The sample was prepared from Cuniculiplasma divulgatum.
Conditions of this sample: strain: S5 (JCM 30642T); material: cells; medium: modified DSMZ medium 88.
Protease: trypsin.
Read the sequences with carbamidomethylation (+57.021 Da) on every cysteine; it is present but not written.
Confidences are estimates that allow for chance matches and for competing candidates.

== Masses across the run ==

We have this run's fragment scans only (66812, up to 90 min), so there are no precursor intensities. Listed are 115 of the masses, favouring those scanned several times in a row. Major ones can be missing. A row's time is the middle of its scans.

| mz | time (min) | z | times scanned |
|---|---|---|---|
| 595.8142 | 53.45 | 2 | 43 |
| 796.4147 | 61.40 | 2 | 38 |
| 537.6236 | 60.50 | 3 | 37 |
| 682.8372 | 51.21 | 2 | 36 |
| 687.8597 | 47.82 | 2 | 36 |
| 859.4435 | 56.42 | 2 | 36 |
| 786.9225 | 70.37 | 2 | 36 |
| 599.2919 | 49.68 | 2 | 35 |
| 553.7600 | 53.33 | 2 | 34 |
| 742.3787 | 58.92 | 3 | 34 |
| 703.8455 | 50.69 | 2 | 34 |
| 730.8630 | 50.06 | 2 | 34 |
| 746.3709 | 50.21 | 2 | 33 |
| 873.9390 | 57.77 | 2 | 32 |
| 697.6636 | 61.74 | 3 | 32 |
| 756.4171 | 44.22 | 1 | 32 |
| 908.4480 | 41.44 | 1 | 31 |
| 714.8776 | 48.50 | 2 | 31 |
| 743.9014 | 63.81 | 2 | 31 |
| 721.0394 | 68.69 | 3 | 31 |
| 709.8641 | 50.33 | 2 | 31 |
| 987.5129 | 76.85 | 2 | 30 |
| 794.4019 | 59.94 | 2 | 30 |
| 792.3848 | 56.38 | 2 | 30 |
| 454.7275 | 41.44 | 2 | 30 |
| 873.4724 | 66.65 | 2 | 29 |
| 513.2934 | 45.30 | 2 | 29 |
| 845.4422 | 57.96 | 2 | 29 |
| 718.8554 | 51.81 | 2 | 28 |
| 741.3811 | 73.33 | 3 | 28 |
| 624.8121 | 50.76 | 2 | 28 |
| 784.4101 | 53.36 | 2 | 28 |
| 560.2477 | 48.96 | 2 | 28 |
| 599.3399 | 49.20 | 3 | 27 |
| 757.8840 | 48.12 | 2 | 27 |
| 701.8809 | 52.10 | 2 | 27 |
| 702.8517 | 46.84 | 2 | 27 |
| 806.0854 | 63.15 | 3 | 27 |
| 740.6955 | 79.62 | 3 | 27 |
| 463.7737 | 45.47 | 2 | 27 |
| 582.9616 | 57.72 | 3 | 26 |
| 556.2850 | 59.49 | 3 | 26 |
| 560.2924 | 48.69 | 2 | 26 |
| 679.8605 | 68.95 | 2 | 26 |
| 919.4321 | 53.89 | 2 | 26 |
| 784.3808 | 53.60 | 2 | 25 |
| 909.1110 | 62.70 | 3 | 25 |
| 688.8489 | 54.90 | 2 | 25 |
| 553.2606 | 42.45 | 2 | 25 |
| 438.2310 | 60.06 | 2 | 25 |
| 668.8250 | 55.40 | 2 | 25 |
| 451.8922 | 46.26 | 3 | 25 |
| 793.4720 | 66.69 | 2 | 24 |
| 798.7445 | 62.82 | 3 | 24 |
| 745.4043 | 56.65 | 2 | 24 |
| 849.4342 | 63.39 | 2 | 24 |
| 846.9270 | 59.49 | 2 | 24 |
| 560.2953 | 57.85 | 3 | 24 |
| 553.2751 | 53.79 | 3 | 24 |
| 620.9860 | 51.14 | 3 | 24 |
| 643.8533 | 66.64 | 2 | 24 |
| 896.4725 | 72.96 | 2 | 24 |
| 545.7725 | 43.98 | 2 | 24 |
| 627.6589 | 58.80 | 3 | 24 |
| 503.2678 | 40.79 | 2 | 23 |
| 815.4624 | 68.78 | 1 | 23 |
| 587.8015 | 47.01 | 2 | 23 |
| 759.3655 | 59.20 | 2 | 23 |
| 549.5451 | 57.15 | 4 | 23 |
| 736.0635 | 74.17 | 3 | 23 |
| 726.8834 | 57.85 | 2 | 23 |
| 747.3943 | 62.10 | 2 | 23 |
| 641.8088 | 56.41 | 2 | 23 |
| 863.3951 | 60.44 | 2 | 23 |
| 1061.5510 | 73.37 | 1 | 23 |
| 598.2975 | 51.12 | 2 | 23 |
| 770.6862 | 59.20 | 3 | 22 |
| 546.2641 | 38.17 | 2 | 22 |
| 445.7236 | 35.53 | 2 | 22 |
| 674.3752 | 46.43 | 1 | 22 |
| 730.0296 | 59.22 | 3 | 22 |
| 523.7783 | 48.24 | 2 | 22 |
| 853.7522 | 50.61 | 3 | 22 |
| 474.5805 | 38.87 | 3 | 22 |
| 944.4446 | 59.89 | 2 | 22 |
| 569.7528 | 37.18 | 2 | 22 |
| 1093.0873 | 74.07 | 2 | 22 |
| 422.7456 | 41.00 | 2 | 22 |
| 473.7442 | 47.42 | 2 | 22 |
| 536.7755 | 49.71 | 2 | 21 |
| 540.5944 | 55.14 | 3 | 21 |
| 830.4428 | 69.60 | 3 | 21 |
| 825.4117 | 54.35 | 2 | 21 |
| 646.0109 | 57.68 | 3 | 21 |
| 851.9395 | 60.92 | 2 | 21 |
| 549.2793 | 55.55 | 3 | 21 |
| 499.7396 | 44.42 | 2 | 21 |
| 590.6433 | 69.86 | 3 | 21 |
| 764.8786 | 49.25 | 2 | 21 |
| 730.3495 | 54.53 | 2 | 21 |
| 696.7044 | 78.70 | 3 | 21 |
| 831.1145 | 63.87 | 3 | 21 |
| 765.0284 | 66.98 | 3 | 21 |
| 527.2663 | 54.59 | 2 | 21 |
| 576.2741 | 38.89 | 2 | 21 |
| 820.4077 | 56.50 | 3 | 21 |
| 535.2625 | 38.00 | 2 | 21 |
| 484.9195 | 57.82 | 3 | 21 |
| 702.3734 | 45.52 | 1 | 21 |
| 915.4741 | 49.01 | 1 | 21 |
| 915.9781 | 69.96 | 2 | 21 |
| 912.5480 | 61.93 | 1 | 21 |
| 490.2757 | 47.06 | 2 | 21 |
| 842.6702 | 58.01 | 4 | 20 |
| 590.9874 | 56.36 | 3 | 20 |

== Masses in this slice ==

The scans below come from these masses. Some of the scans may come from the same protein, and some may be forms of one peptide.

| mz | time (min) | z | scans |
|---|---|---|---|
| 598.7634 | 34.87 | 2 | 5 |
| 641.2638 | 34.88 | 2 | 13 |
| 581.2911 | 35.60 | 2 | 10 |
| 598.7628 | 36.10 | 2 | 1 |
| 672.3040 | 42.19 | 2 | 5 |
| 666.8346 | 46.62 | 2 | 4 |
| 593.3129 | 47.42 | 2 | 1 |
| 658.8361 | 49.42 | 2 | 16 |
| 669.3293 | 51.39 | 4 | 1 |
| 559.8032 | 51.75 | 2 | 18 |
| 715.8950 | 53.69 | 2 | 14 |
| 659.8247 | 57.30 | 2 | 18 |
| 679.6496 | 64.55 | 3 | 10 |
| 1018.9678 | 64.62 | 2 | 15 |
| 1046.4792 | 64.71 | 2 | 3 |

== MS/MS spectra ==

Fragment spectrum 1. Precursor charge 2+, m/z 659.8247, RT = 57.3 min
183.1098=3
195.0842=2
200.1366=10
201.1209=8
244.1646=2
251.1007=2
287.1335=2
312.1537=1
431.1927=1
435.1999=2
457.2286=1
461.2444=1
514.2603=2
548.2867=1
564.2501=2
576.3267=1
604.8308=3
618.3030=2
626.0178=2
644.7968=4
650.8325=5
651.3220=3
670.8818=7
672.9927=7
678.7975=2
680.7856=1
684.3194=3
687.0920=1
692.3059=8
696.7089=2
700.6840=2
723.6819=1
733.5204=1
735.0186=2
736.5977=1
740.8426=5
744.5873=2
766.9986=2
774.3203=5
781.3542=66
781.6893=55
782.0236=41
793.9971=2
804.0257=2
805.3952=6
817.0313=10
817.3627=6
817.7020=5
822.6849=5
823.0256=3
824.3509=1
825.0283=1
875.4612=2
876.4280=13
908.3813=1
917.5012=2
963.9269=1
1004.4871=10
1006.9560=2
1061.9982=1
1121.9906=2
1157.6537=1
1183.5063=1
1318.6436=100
Interpreted peaks:
  435.1999 y3
  564.2501 y4
  692.3059 y5
  805.3952 y6
  876.4280 y7
  1004.4871 y8
  514.2603 b5
  287.1335 y2-17
  200.1366 a2
  651.3220 parent-17^2
  1318.6436 parent
Rank 1: NLSQALQEMER
Match confidence: high, 90%
Could also be: none in contention
From: Transcription initiation factor IIB (tfb, A0A1N5UAZ4)

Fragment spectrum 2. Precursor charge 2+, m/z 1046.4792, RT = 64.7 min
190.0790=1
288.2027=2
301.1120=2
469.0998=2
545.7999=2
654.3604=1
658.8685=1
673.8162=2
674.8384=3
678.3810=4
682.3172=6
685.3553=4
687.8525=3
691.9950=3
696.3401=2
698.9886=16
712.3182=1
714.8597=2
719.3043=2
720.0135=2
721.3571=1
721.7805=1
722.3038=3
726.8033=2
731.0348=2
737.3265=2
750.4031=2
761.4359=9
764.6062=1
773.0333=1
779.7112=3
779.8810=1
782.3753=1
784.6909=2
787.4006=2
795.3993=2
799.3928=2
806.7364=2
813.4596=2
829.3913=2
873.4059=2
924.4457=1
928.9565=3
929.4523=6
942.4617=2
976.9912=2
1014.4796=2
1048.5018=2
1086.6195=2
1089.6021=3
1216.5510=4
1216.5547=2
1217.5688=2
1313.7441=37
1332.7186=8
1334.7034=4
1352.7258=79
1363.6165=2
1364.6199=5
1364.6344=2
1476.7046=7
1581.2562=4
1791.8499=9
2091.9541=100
Interpreted peaks: nothing assigned
Rank 1: no peptide assigned

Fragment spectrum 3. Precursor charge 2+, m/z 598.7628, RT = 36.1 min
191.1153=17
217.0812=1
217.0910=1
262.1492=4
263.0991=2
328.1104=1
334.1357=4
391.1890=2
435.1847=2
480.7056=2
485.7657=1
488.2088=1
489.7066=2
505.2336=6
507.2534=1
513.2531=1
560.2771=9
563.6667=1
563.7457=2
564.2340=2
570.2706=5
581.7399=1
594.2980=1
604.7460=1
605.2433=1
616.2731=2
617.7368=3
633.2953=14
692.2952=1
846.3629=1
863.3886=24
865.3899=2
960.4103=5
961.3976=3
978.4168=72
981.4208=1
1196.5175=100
Interpreted peaks:
  262.1492 y2
  391.1890 y3
  505.2336 y4
  633.2953 y5
  863.3886 y7
  978.4168 y8
  489.7066 y8^2
  334.1357 b3
  435.1847 b4
  564.2340 b5
  692.2952 b6
  488.2088 y4-17
  616.2731 y5-17
  846.3629 y7-17
  960.4103 y8-18
  961.3976 y8-17
  480.7056 y8-18^2
  191.1153 a2
  1196.5175 parent
  217.0812 int(DT)
  263.0991 int(FD)
Rank 1: AFDTEQNESR
Match confidence: very high, 99%
Could also be: none in contention
From: Transcription initiation factor IIB (tfb, A0A1N5UAZ4)

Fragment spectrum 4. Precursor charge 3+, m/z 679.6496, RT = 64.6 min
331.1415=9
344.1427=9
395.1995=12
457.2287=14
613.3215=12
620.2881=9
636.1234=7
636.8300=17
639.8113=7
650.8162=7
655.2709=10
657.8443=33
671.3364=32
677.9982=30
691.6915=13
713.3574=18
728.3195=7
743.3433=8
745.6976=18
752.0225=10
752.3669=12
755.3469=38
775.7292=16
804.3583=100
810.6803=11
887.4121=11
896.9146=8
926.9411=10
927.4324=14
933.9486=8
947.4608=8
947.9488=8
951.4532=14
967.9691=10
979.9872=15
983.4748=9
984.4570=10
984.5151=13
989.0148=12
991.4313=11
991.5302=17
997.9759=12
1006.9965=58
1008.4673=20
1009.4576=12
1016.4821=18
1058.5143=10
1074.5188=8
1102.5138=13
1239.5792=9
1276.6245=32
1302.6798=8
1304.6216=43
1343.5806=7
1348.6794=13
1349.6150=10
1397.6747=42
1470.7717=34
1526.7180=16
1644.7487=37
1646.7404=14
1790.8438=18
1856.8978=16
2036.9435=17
Interpreted peaks:
  887.4121 y7
  804.3583 y13^2
  331.1415 b3
  755.3469 y6-17
  983.4748 y8-17
  2036.9435 parent
Rank 1: CGIVIDESYIDQGPEWR
Match confidence: low, 60%
Could also be: none in contention
From: Transcription initiation factor IIB (tfb, A0A1N5UAZ4), if the peptide is right

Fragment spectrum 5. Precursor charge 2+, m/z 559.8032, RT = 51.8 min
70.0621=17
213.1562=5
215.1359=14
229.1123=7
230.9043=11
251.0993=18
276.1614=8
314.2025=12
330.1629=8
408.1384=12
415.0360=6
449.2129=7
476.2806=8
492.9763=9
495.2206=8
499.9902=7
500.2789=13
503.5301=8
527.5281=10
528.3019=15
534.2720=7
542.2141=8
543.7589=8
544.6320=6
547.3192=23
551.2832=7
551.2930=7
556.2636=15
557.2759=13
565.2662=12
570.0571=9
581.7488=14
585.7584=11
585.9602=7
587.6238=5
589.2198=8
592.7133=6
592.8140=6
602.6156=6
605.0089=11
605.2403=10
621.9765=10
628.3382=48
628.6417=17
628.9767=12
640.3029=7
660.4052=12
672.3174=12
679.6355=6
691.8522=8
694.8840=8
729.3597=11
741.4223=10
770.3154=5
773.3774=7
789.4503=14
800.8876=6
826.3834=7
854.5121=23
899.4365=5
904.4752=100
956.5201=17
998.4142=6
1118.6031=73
Interpreted peaks:
  276.1614 y2
  476.2806 y4
  547.3192 y5
  660.4052 y6
  789.4503 y7
  904.4752 y8
  215.1359 b2
  330.1629 b3
  500.2789 y9-18^2
  551.2930 parent-17^2
  1118.6031 parent
Rank 1: TLDEIASITR
Match confidence: very high, 99%
Could also be: none in contention
From: Transcription initiation factor IIB (tfb, A0A1N5UAZ4)

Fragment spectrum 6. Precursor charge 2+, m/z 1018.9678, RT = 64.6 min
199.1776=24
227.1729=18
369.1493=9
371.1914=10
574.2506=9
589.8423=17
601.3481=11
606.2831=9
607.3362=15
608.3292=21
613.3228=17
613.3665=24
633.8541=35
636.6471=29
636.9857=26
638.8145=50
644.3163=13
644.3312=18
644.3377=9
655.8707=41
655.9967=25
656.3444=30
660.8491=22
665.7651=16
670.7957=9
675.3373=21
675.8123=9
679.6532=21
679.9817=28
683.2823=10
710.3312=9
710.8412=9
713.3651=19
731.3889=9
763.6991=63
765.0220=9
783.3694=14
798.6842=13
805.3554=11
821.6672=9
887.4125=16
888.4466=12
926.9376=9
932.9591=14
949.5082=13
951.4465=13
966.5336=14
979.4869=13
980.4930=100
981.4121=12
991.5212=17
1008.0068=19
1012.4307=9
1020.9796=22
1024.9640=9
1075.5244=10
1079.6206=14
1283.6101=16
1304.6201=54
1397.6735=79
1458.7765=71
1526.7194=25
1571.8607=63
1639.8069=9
Interpreted peaks:
  644.3163 y5
  887.4125 y7
Rank 1: CGIVIDESYIDQGPEWR
Match confidence: low, 60%
Could also be: none in contention
From: Transcription initiation factor IIB (tfb, A0A1N5UAZ4), if the peptide is right

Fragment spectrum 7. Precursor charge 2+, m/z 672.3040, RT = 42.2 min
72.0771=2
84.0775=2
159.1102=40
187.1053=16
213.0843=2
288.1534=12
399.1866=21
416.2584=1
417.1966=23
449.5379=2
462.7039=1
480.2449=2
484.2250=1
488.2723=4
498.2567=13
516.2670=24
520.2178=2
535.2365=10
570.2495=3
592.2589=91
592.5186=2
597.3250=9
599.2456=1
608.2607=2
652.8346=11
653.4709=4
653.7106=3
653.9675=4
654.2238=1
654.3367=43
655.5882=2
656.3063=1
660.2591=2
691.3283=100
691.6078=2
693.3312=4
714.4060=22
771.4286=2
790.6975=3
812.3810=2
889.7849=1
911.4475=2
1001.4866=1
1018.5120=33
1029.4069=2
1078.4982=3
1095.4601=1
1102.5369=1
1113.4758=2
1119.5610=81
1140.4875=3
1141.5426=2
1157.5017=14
Interpreted peaks: nothing assigned
Rank 1: unknown

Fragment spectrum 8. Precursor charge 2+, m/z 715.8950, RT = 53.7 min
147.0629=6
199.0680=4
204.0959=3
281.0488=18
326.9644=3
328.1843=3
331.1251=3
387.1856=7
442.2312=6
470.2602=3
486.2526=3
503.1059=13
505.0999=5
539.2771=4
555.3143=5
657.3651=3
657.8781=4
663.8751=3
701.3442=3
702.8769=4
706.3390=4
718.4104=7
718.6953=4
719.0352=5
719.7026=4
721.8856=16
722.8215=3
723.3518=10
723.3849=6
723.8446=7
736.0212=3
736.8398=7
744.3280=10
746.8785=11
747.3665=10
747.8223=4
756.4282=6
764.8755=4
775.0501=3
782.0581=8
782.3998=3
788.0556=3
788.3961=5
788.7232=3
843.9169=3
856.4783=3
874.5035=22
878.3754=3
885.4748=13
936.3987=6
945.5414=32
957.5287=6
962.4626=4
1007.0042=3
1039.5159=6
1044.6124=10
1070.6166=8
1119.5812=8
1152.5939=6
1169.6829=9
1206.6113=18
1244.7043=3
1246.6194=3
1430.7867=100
Interpreted peaks:
  718.4104 y6
  874.5035 y8
  945.5414 y9
  1044.6124 y10
  1244.7043 y12
  387.1856 b4
  486.2526 b5
  856.4783 y8-18
  663.8751 y13-17^2
  539.2771 b6-18
  1430.7867 parent
Rank 1: SVAEVAGVTEVTIR
Match confidence: high, 90%
Could also be: none in contention
From: Transcription initiation factor IIB (tfb, A0A1N5UAZ4)

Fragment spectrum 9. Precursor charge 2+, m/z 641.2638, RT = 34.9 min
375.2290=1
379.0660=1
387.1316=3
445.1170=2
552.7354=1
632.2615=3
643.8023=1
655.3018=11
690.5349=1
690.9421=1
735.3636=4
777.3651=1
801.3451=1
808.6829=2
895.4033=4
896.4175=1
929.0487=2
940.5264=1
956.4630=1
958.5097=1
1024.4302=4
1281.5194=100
Interpreted peaks:
  375.2290 y3
  735.3636 y7
  895.4033 y8
  1024.4302 y9
  387.1316 b3
  552.7354 y10-17^2
  632.2615 parent-18^2
  1281.5194 parent
Rank 1: CPECGSTDLSR
Match confidence: high, 90%
Could also be: none in contention
From: Transcription initiation factor IIB (tfb, A0A1N5UAZ4)

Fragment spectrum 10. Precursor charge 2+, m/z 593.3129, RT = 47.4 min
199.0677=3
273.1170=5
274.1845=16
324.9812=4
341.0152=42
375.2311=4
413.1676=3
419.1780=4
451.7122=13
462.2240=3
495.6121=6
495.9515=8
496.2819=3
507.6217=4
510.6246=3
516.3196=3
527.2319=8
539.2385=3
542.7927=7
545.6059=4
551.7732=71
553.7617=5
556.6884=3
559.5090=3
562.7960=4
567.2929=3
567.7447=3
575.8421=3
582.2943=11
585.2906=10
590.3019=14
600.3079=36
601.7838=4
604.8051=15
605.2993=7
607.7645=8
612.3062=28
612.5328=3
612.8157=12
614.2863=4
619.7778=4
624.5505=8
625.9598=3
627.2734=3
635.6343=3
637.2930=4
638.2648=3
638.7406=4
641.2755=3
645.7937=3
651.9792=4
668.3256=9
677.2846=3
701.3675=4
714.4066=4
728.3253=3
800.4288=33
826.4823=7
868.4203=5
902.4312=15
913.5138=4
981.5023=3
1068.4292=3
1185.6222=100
Interpreted peaks:
  274.1845 y2
  600.3079 y5
  800.4288 y7
  913.5138 y8
  273.1170 b3
  582.2943 y5-18
  1185.6222 parent
Rank 1: ASNLSIPNDVR
Match confidence: very low, 30%
Could also be: none in contention
From: Transcription initiation factor IIB (tfb, A0A1N5UAZ4), if the peptide is right

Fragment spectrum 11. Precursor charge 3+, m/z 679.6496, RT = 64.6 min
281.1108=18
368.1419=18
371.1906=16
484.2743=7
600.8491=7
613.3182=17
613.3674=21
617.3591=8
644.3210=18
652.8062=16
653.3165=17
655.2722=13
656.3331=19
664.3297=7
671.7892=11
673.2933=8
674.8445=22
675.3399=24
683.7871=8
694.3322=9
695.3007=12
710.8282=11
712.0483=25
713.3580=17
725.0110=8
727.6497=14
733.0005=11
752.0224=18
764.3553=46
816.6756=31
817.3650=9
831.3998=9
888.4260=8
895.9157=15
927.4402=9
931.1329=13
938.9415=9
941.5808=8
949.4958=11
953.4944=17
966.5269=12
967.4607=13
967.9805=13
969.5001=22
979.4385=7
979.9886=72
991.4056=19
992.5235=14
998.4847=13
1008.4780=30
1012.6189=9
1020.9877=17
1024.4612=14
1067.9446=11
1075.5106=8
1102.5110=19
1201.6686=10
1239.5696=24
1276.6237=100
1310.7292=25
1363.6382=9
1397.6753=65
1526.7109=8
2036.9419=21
Interpreted peaks:
  644.3210 y5
  938.9415 y16^2
  2036.9419 parent
Rank 1: CGIVIDESYIDQGPEWR
Match confidence: low, 60%
Could also be: none in contention
From: Transcription initiation factor IIB (tfb, A0A1N5UAZ4), if the peptide is right

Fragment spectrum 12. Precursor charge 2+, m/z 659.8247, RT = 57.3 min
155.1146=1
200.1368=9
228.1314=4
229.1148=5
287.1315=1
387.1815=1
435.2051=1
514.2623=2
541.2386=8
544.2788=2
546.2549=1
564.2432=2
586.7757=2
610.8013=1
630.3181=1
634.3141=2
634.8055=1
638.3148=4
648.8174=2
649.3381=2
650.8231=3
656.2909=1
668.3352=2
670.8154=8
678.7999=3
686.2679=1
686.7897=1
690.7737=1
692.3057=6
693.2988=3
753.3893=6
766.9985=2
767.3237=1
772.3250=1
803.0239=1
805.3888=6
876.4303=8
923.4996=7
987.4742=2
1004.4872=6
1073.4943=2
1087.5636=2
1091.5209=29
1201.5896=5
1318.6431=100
Same precursor as scan 1 and at about the same time. Shared peaks include scan 1's b5, y3, y4, y5, y6, y7 and y8.
Interpreted peaks:
  435.2051 y3
  564.2432 y4
  692.3057 y5
  805.3888 y6
  876.4303 y7
  1004.4872 y8
  1091.5209 y9
  546.2549 y9^2
  228.1314 b2
  514.2623 b5
  287.1315 y2-17
  987.4742 y8-17
  1073.4943 y9-18
  200.1368 a2
  650.8231 parent-18^2
  1318.6431 parent
Rank 1: NLSQALQEMER
Match confidence: very high, 99%
Could also be: none in contention
From: Transcription initiation factor IIB (tfb, A0A1N5UAZ4)

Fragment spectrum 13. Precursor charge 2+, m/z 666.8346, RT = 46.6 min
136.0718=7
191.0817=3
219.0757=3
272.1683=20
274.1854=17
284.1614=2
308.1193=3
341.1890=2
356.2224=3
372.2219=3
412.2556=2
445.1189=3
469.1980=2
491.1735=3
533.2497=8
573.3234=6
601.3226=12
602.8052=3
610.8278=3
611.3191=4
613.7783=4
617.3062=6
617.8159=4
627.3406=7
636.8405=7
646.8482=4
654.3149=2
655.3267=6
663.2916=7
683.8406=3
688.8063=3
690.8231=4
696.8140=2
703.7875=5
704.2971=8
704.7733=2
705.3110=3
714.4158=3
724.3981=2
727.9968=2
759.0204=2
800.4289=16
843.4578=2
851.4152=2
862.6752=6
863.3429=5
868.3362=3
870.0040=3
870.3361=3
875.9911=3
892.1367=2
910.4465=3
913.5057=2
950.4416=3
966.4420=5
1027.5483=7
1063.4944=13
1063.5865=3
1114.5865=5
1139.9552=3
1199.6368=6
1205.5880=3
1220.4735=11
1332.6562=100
Interpreted peaks:
  274.1854 y2
  800.4289 y7
  913.5057 y8
  1027.5483 y9
  1114.5865 y10
  219.0757 b2
  191.0817 a2
  1332.6562 parent
Rank 1: M[+15.9949]ASNLSIPNDVR
Match confidence: high, 90%
Could also be: none in contention
From: Transcription initiation factor IIB (tfb, A0A1N5UAZ4)

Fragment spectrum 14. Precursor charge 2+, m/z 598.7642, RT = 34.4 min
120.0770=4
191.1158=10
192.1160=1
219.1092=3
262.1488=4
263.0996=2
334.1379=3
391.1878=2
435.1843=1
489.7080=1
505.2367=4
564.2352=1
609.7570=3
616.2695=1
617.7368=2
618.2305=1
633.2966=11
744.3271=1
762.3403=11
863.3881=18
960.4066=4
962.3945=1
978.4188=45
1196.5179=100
Same precursor as scan 3, but 2 min earlier. Shared peaks include scan 3's b5, y2, y3, y4, y5, y7, y8 and y8^2.
Interpreted peaks:
  262.1488 y2
  391.1878 y3
  505.2367 y4
  633.2966 y5
  762.3403 y6
  863.3881 y7
  978.4188 y8
  489.7080 y8^2
  219.1092 b2
  334.1379 b3
  435.1843 b4
  564.2352 b5
  616.2695 y5-17
  744.3271 y6-18
  960.4066 y8-18
  191.1158 a2
  1196.5179 parent
Rank 1: AFDTEQNESR
Match confidence: very high, 99%
Could also be: none in contention
From: Transcription initiation factor IIB (tfb, A0A1N5UAZ4)

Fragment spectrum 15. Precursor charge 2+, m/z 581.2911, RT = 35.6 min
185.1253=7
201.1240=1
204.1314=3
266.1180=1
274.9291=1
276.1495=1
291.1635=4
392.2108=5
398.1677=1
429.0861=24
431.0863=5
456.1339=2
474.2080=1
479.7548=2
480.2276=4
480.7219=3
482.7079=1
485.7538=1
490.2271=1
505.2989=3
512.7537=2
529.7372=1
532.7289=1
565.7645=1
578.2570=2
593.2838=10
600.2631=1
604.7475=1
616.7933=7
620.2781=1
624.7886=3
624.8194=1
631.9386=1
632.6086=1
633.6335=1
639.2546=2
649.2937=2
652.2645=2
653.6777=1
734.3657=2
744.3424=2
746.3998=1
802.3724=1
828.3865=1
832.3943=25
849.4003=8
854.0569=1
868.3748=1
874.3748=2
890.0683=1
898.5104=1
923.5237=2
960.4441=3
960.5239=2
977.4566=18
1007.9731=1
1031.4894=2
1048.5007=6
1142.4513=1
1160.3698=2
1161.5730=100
Interpreted peaks:
  204.1314 y2
  291.1635 y3
  392.2108 y4
  505.2989 y5
  734.3657 y7
  849.4003 y8
  977.4566 y9
  1048.5007 y10
  185.1253 b2
  960.4441 y9-17
  480.2276 y9-18^2
  480.7219 y9-17^2
  1161.5730 parent
Rank 1: LAQDNDLTSGK
Match confidence: very high, 99%
Could also be: none in contention
From: Transcription initiation factor IIB (tfb, A0A1N5UAZ4)

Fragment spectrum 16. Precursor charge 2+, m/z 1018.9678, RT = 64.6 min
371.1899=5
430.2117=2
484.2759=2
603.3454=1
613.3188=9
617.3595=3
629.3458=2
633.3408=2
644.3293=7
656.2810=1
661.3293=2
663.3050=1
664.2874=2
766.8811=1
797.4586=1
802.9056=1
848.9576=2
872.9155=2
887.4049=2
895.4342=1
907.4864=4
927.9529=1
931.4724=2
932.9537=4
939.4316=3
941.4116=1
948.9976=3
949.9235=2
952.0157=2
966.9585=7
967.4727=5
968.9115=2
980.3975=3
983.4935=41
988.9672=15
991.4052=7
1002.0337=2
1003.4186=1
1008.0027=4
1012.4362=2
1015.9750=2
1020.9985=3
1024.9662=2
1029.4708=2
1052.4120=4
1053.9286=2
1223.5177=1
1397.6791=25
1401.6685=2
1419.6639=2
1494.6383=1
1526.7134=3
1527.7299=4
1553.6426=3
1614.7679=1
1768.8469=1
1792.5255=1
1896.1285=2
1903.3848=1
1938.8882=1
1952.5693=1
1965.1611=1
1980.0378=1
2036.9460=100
Interpreted peaks:
  887.4049 y7
  1494.6383 y12
  430.2117 b4
  2036.9460 parent
Rank 1: CGIVIDESYIDQGPEWR
Match confidence: low, 60%
Could also be: none in contention
From: Transcription initiation factor IIB (tfb, A0A1N5UAZ4), if the peptide is right

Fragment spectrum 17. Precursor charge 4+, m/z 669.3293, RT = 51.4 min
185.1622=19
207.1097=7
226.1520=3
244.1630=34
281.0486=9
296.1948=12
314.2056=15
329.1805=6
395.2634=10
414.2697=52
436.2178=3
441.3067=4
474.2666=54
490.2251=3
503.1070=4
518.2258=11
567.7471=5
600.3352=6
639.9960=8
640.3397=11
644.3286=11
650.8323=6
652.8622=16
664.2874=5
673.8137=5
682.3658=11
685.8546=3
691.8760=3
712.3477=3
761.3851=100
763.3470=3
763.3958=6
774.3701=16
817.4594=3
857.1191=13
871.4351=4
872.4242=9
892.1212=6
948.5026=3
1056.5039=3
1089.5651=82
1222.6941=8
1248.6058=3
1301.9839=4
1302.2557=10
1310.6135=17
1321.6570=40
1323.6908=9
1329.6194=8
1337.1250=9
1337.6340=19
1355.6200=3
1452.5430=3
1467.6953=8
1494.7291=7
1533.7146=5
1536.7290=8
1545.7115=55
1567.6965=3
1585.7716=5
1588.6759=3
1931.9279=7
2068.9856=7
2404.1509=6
Interpreted peaks: nothing assigned
Rank 1: none found

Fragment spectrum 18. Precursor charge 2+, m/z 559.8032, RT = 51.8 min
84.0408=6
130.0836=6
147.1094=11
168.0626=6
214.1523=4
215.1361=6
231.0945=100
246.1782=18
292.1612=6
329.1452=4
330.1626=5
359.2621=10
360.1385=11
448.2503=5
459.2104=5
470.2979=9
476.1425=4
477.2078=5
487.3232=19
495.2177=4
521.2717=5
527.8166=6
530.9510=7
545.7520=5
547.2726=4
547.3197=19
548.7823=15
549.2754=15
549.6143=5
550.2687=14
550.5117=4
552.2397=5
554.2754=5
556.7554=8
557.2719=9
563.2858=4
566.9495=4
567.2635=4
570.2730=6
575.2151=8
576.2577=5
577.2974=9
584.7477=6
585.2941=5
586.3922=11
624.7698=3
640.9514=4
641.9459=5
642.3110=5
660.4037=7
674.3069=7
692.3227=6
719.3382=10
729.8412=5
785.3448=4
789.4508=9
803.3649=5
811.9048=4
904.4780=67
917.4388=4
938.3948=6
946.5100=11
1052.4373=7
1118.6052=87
The same precursor as scan 5 and at about the same time. Recurring here: scan 5's b2, b3, y5, y6, y7 and y8.
Interpreted peaks:
  547.3197 y5
  660.4037 y6
  789.4508 y7
  904.4780 y8
  215.1361 b2
  330.1626 b3
  459.2104 b4
  554.2754 b5-18
  1118.6052 parent
Rank 1: TLDEIASITR
Match confidence: high, 90%
Could also be: none in contention
From: Transcription initiation factor IIB (tfb, A0A1N5UAZ4)

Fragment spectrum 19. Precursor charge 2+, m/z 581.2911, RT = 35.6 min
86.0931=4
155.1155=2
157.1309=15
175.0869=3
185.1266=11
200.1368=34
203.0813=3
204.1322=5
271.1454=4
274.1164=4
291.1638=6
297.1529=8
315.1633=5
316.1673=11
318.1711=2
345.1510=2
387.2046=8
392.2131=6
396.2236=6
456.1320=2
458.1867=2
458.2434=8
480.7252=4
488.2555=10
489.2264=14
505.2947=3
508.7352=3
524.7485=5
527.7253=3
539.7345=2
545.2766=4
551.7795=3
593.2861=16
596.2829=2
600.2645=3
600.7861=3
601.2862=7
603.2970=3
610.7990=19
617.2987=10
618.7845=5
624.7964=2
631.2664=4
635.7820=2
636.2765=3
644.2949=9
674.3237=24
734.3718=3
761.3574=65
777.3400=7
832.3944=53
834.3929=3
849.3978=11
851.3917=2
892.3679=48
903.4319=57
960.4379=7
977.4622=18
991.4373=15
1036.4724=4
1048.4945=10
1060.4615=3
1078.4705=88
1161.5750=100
The same precursor as scan 15 and at about the same time. Shared peaks include that scan's y2, y3, y4, y5, y7, y8, y9 and y10.
Interpreted peaks:
  204.1322 y2
  291.1638 y3
  392.2131 y4
  505.2947 y5
  734.3718 y7
  849.3978 y8
  977.4622 y9
  489.2264 y9^2
  1048.4945 y10
  524.7485 y10^2
  185.1266 b2
  603.2970 y6-17
  960.4379 y9-17
  480.7252 y9-17^2
  157.1309 a2
  1161.5750 parent
Rank 1: LAQDNDLTSGK
Match confidence: high, 90%
Could also be: none in contention
From: Transcription initiation factor IIB (tfb, A0A1N5UAZ4)

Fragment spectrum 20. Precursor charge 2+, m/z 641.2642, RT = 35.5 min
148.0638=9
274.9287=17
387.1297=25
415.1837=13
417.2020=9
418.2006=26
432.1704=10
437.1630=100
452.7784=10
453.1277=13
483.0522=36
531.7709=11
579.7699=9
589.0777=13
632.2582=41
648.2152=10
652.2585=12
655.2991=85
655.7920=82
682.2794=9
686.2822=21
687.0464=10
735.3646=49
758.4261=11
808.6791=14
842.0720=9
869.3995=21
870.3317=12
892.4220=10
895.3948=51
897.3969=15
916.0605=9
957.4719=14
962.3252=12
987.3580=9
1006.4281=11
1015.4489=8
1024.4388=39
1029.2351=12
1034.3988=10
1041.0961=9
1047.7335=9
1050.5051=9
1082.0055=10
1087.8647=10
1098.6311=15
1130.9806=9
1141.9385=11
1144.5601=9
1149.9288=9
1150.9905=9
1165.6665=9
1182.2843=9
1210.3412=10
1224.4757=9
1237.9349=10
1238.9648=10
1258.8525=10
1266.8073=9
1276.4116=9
Same precursor as scan 9. Shared peaks include that scan's b3, y7, y8 and y9.
Interpreted peaks:
  735.3646 y7
  895.3948 y8
  1024.4388 y9
  387.1297 b3
  1006.4281 y9-18
  632.2582 parent-18^2
Rank 1: CPECGSTDLSR
Match confidence: high, 90%
Could also be: none in contention
From: Transcription initiation factor IIB (tfb, A0A1N5UAZ4)

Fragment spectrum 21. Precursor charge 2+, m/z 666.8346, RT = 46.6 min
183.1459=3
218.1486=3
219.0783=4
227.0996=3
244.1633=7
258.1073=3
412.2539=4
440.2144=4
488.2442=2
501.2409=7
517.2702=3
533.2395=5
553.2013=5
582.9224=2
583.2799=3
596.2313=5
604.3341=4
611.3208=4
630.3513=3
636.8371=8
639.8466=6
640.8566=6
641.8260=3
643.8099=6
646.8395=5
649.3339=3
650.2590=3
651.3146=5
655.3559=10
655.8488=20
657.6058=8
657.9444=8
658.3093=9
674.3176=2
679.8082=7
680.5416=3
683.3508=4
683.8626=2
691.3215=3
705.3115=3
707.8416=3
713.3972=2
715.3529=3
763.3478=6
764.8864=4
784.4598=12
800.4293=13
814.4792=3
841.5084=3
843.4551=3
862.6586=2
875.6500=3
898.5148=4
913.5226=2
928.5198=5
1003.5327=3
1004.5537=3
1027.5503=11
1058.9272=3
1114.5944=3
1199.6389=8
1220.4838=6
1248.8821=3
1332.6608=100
The same precursor as scan 13 and at about the same time. Recurring here: scan 13's b2, y7, y8, y9 and y10.
Interpreted peaks:
  713.3972 y6
  800.4293 y7
  913.5226 y8
  1027.5503 y9
  1114.5944 y10
  219.0783 b2
  533.2395 b5
  583.2799 y5-17
  715.3529 b7-18
  658.3093 parent-17^2
  1332.6608 parent
Rank 1: M[+15.9949]ASNLSIPNDVR
Match confidence: high, 90%
Could also be: none in contention
From: Transcription initiation factor IIB (tfb, A0A1N5UAZ4)

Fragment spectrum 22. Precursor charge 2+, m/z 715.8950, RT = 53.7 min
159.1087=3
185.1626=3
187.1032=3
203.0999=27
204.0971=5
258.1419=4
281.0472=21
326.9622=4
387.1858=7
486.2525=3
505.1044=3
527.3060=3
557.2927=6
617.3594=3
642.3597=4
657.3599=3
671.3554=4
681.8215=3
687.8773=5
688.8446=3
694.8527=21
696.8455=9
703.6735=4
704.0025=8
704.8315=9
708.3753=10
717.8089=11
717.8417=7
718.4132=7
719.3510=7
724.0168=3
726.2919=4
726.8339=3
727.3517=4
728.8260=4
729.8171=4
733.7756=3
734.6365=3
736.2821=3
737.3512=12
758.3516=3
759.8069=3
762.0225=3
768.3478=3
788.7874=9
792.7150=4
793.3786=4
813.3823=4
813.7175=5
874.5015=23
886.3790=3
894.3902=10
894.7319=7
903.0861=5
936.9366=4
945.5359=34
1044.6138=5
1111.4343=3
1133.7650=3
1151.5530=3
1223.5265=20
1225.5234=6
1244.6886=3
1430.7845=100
The same precursor as scan 8 and at about the same time. Recurring here: that scan's b4, b5, y6, y8, y9, y10 and y12.
Interpreted peaks:
  617.3594 y5
  718.4132 y6
  874.5015 y8
  945.5359 y9
  1044.6138 y10
  1244.6886 y12
  258.1419 b3
  387.1858 b4
  486.2525 b5
  557.2927 b6
  1430.7845 parent
Rank 1: SVAEVAGVTEVTIR
Match confidence: very high, 99%
Could also be: none in contention
From: Transcription initiation factor IIB (tfb, A0A1N5UAZ4)

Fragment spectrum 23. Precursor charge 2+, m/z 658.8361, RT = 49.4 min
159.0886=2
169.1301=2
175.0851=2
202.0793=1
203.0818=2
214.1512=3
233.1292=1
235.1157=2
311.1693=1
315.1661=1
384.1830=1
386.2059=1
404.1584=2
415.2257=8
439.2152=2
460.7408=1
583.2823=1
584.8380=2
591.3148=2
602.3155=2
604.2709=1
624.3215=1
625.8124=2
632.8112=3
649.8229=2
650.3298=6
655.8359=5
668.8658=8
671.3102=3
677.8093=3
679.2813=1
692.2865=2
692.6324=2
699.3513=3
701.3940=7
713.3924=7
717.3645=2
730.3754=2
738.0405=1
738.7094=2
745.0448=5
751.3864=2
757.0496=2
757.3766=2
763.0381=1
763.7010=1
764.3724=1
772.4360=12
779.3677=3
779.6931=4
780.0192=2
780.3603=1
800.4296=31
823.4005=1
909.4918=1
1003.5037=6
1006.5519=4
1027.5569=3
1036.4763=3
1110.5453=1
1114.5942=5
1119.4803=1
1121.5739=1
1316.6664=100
Compared with scan 13, this peptide measures about 16.00 Da lighter. Shared peaks include that scan's y7, y9 and y10. Moved by the same mass: that scan's b2 to 203.0818.
Interpreted peaks:
  713.3924 y6
  800.4296 y7
  1027.5569 y9
  1114.5942 y10
  203.0818 b2
  404.1584 b4
  604.2709 b6
  717.3645 b7
  583.2823 y5-17
  699.3513 b7-18
  649.8229 parent-18^2
  650.3298 parent-17^2
  1316.6664 parent
  315.1661 int(SNL)
  386.2059 int(ASNL)
Rank 1: MASNLSIPNDVR
Match confidence: very high, 99%
Could also be: none in contention
From: Transcription initiation factor IIB (tfb, A0A1N5UAZ4)

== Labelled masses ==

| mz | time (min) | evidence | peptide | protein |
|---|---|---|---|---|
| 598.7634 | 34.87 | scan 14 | AFDTEQNESR | tfb |
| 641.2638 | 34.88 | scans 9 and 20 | CPECGSTDLSR | tfb |
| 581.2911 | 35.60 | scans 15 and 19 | LAQDNDLTSGK | tfb |
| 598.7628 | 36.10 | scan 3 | AFDTEQNESR | tfb |
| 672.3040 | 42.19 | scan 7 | unlabelled | - |
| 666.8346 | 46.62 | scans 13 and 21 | M[+15.9949]ASNLSIPNDVR | tfb |
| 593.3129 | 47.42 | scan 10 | ASNLSIPNDVR (only a guess) | tfb, if the peptide is right |
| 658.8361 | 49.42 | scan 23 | MASNLSIPNDVR | tfb |
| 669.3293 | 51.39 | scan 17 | unlabelled | - |
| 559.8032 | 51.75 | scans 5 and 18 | TLDEIASITR | tfb |
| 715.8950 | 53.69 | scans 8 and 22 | SVAEVAGVTEVTIR | tfb |
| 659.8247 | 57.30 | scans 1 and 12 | NLSQALQEMER | tfb |
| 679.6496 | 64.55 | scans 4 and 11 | CGIVIDESYIDQGPEWR (uncertain) | tfb, if the peptide is right |
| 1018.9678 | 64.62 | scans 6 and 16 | CGIVIDESYIDQGPEWR (uncertain) | tfb, if the peptide is right |
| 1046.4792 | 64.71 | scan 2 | unlabelled | - |

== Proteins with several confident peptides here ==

- Scans 1, 3, 5, 8, 9, 12, 13, 14, 15, 18, 19, 20, 21, 22 and 23: 7 peptides of Transcription initiation factor IIB (tfb, A0A1N5UAZ4). These scans cover residues 14-24, 53-62, 121-143, 184-193, 246-256 and 281-294 of its 310 residues. Scans 4, 6, 10, 11 and 16 may belong here too.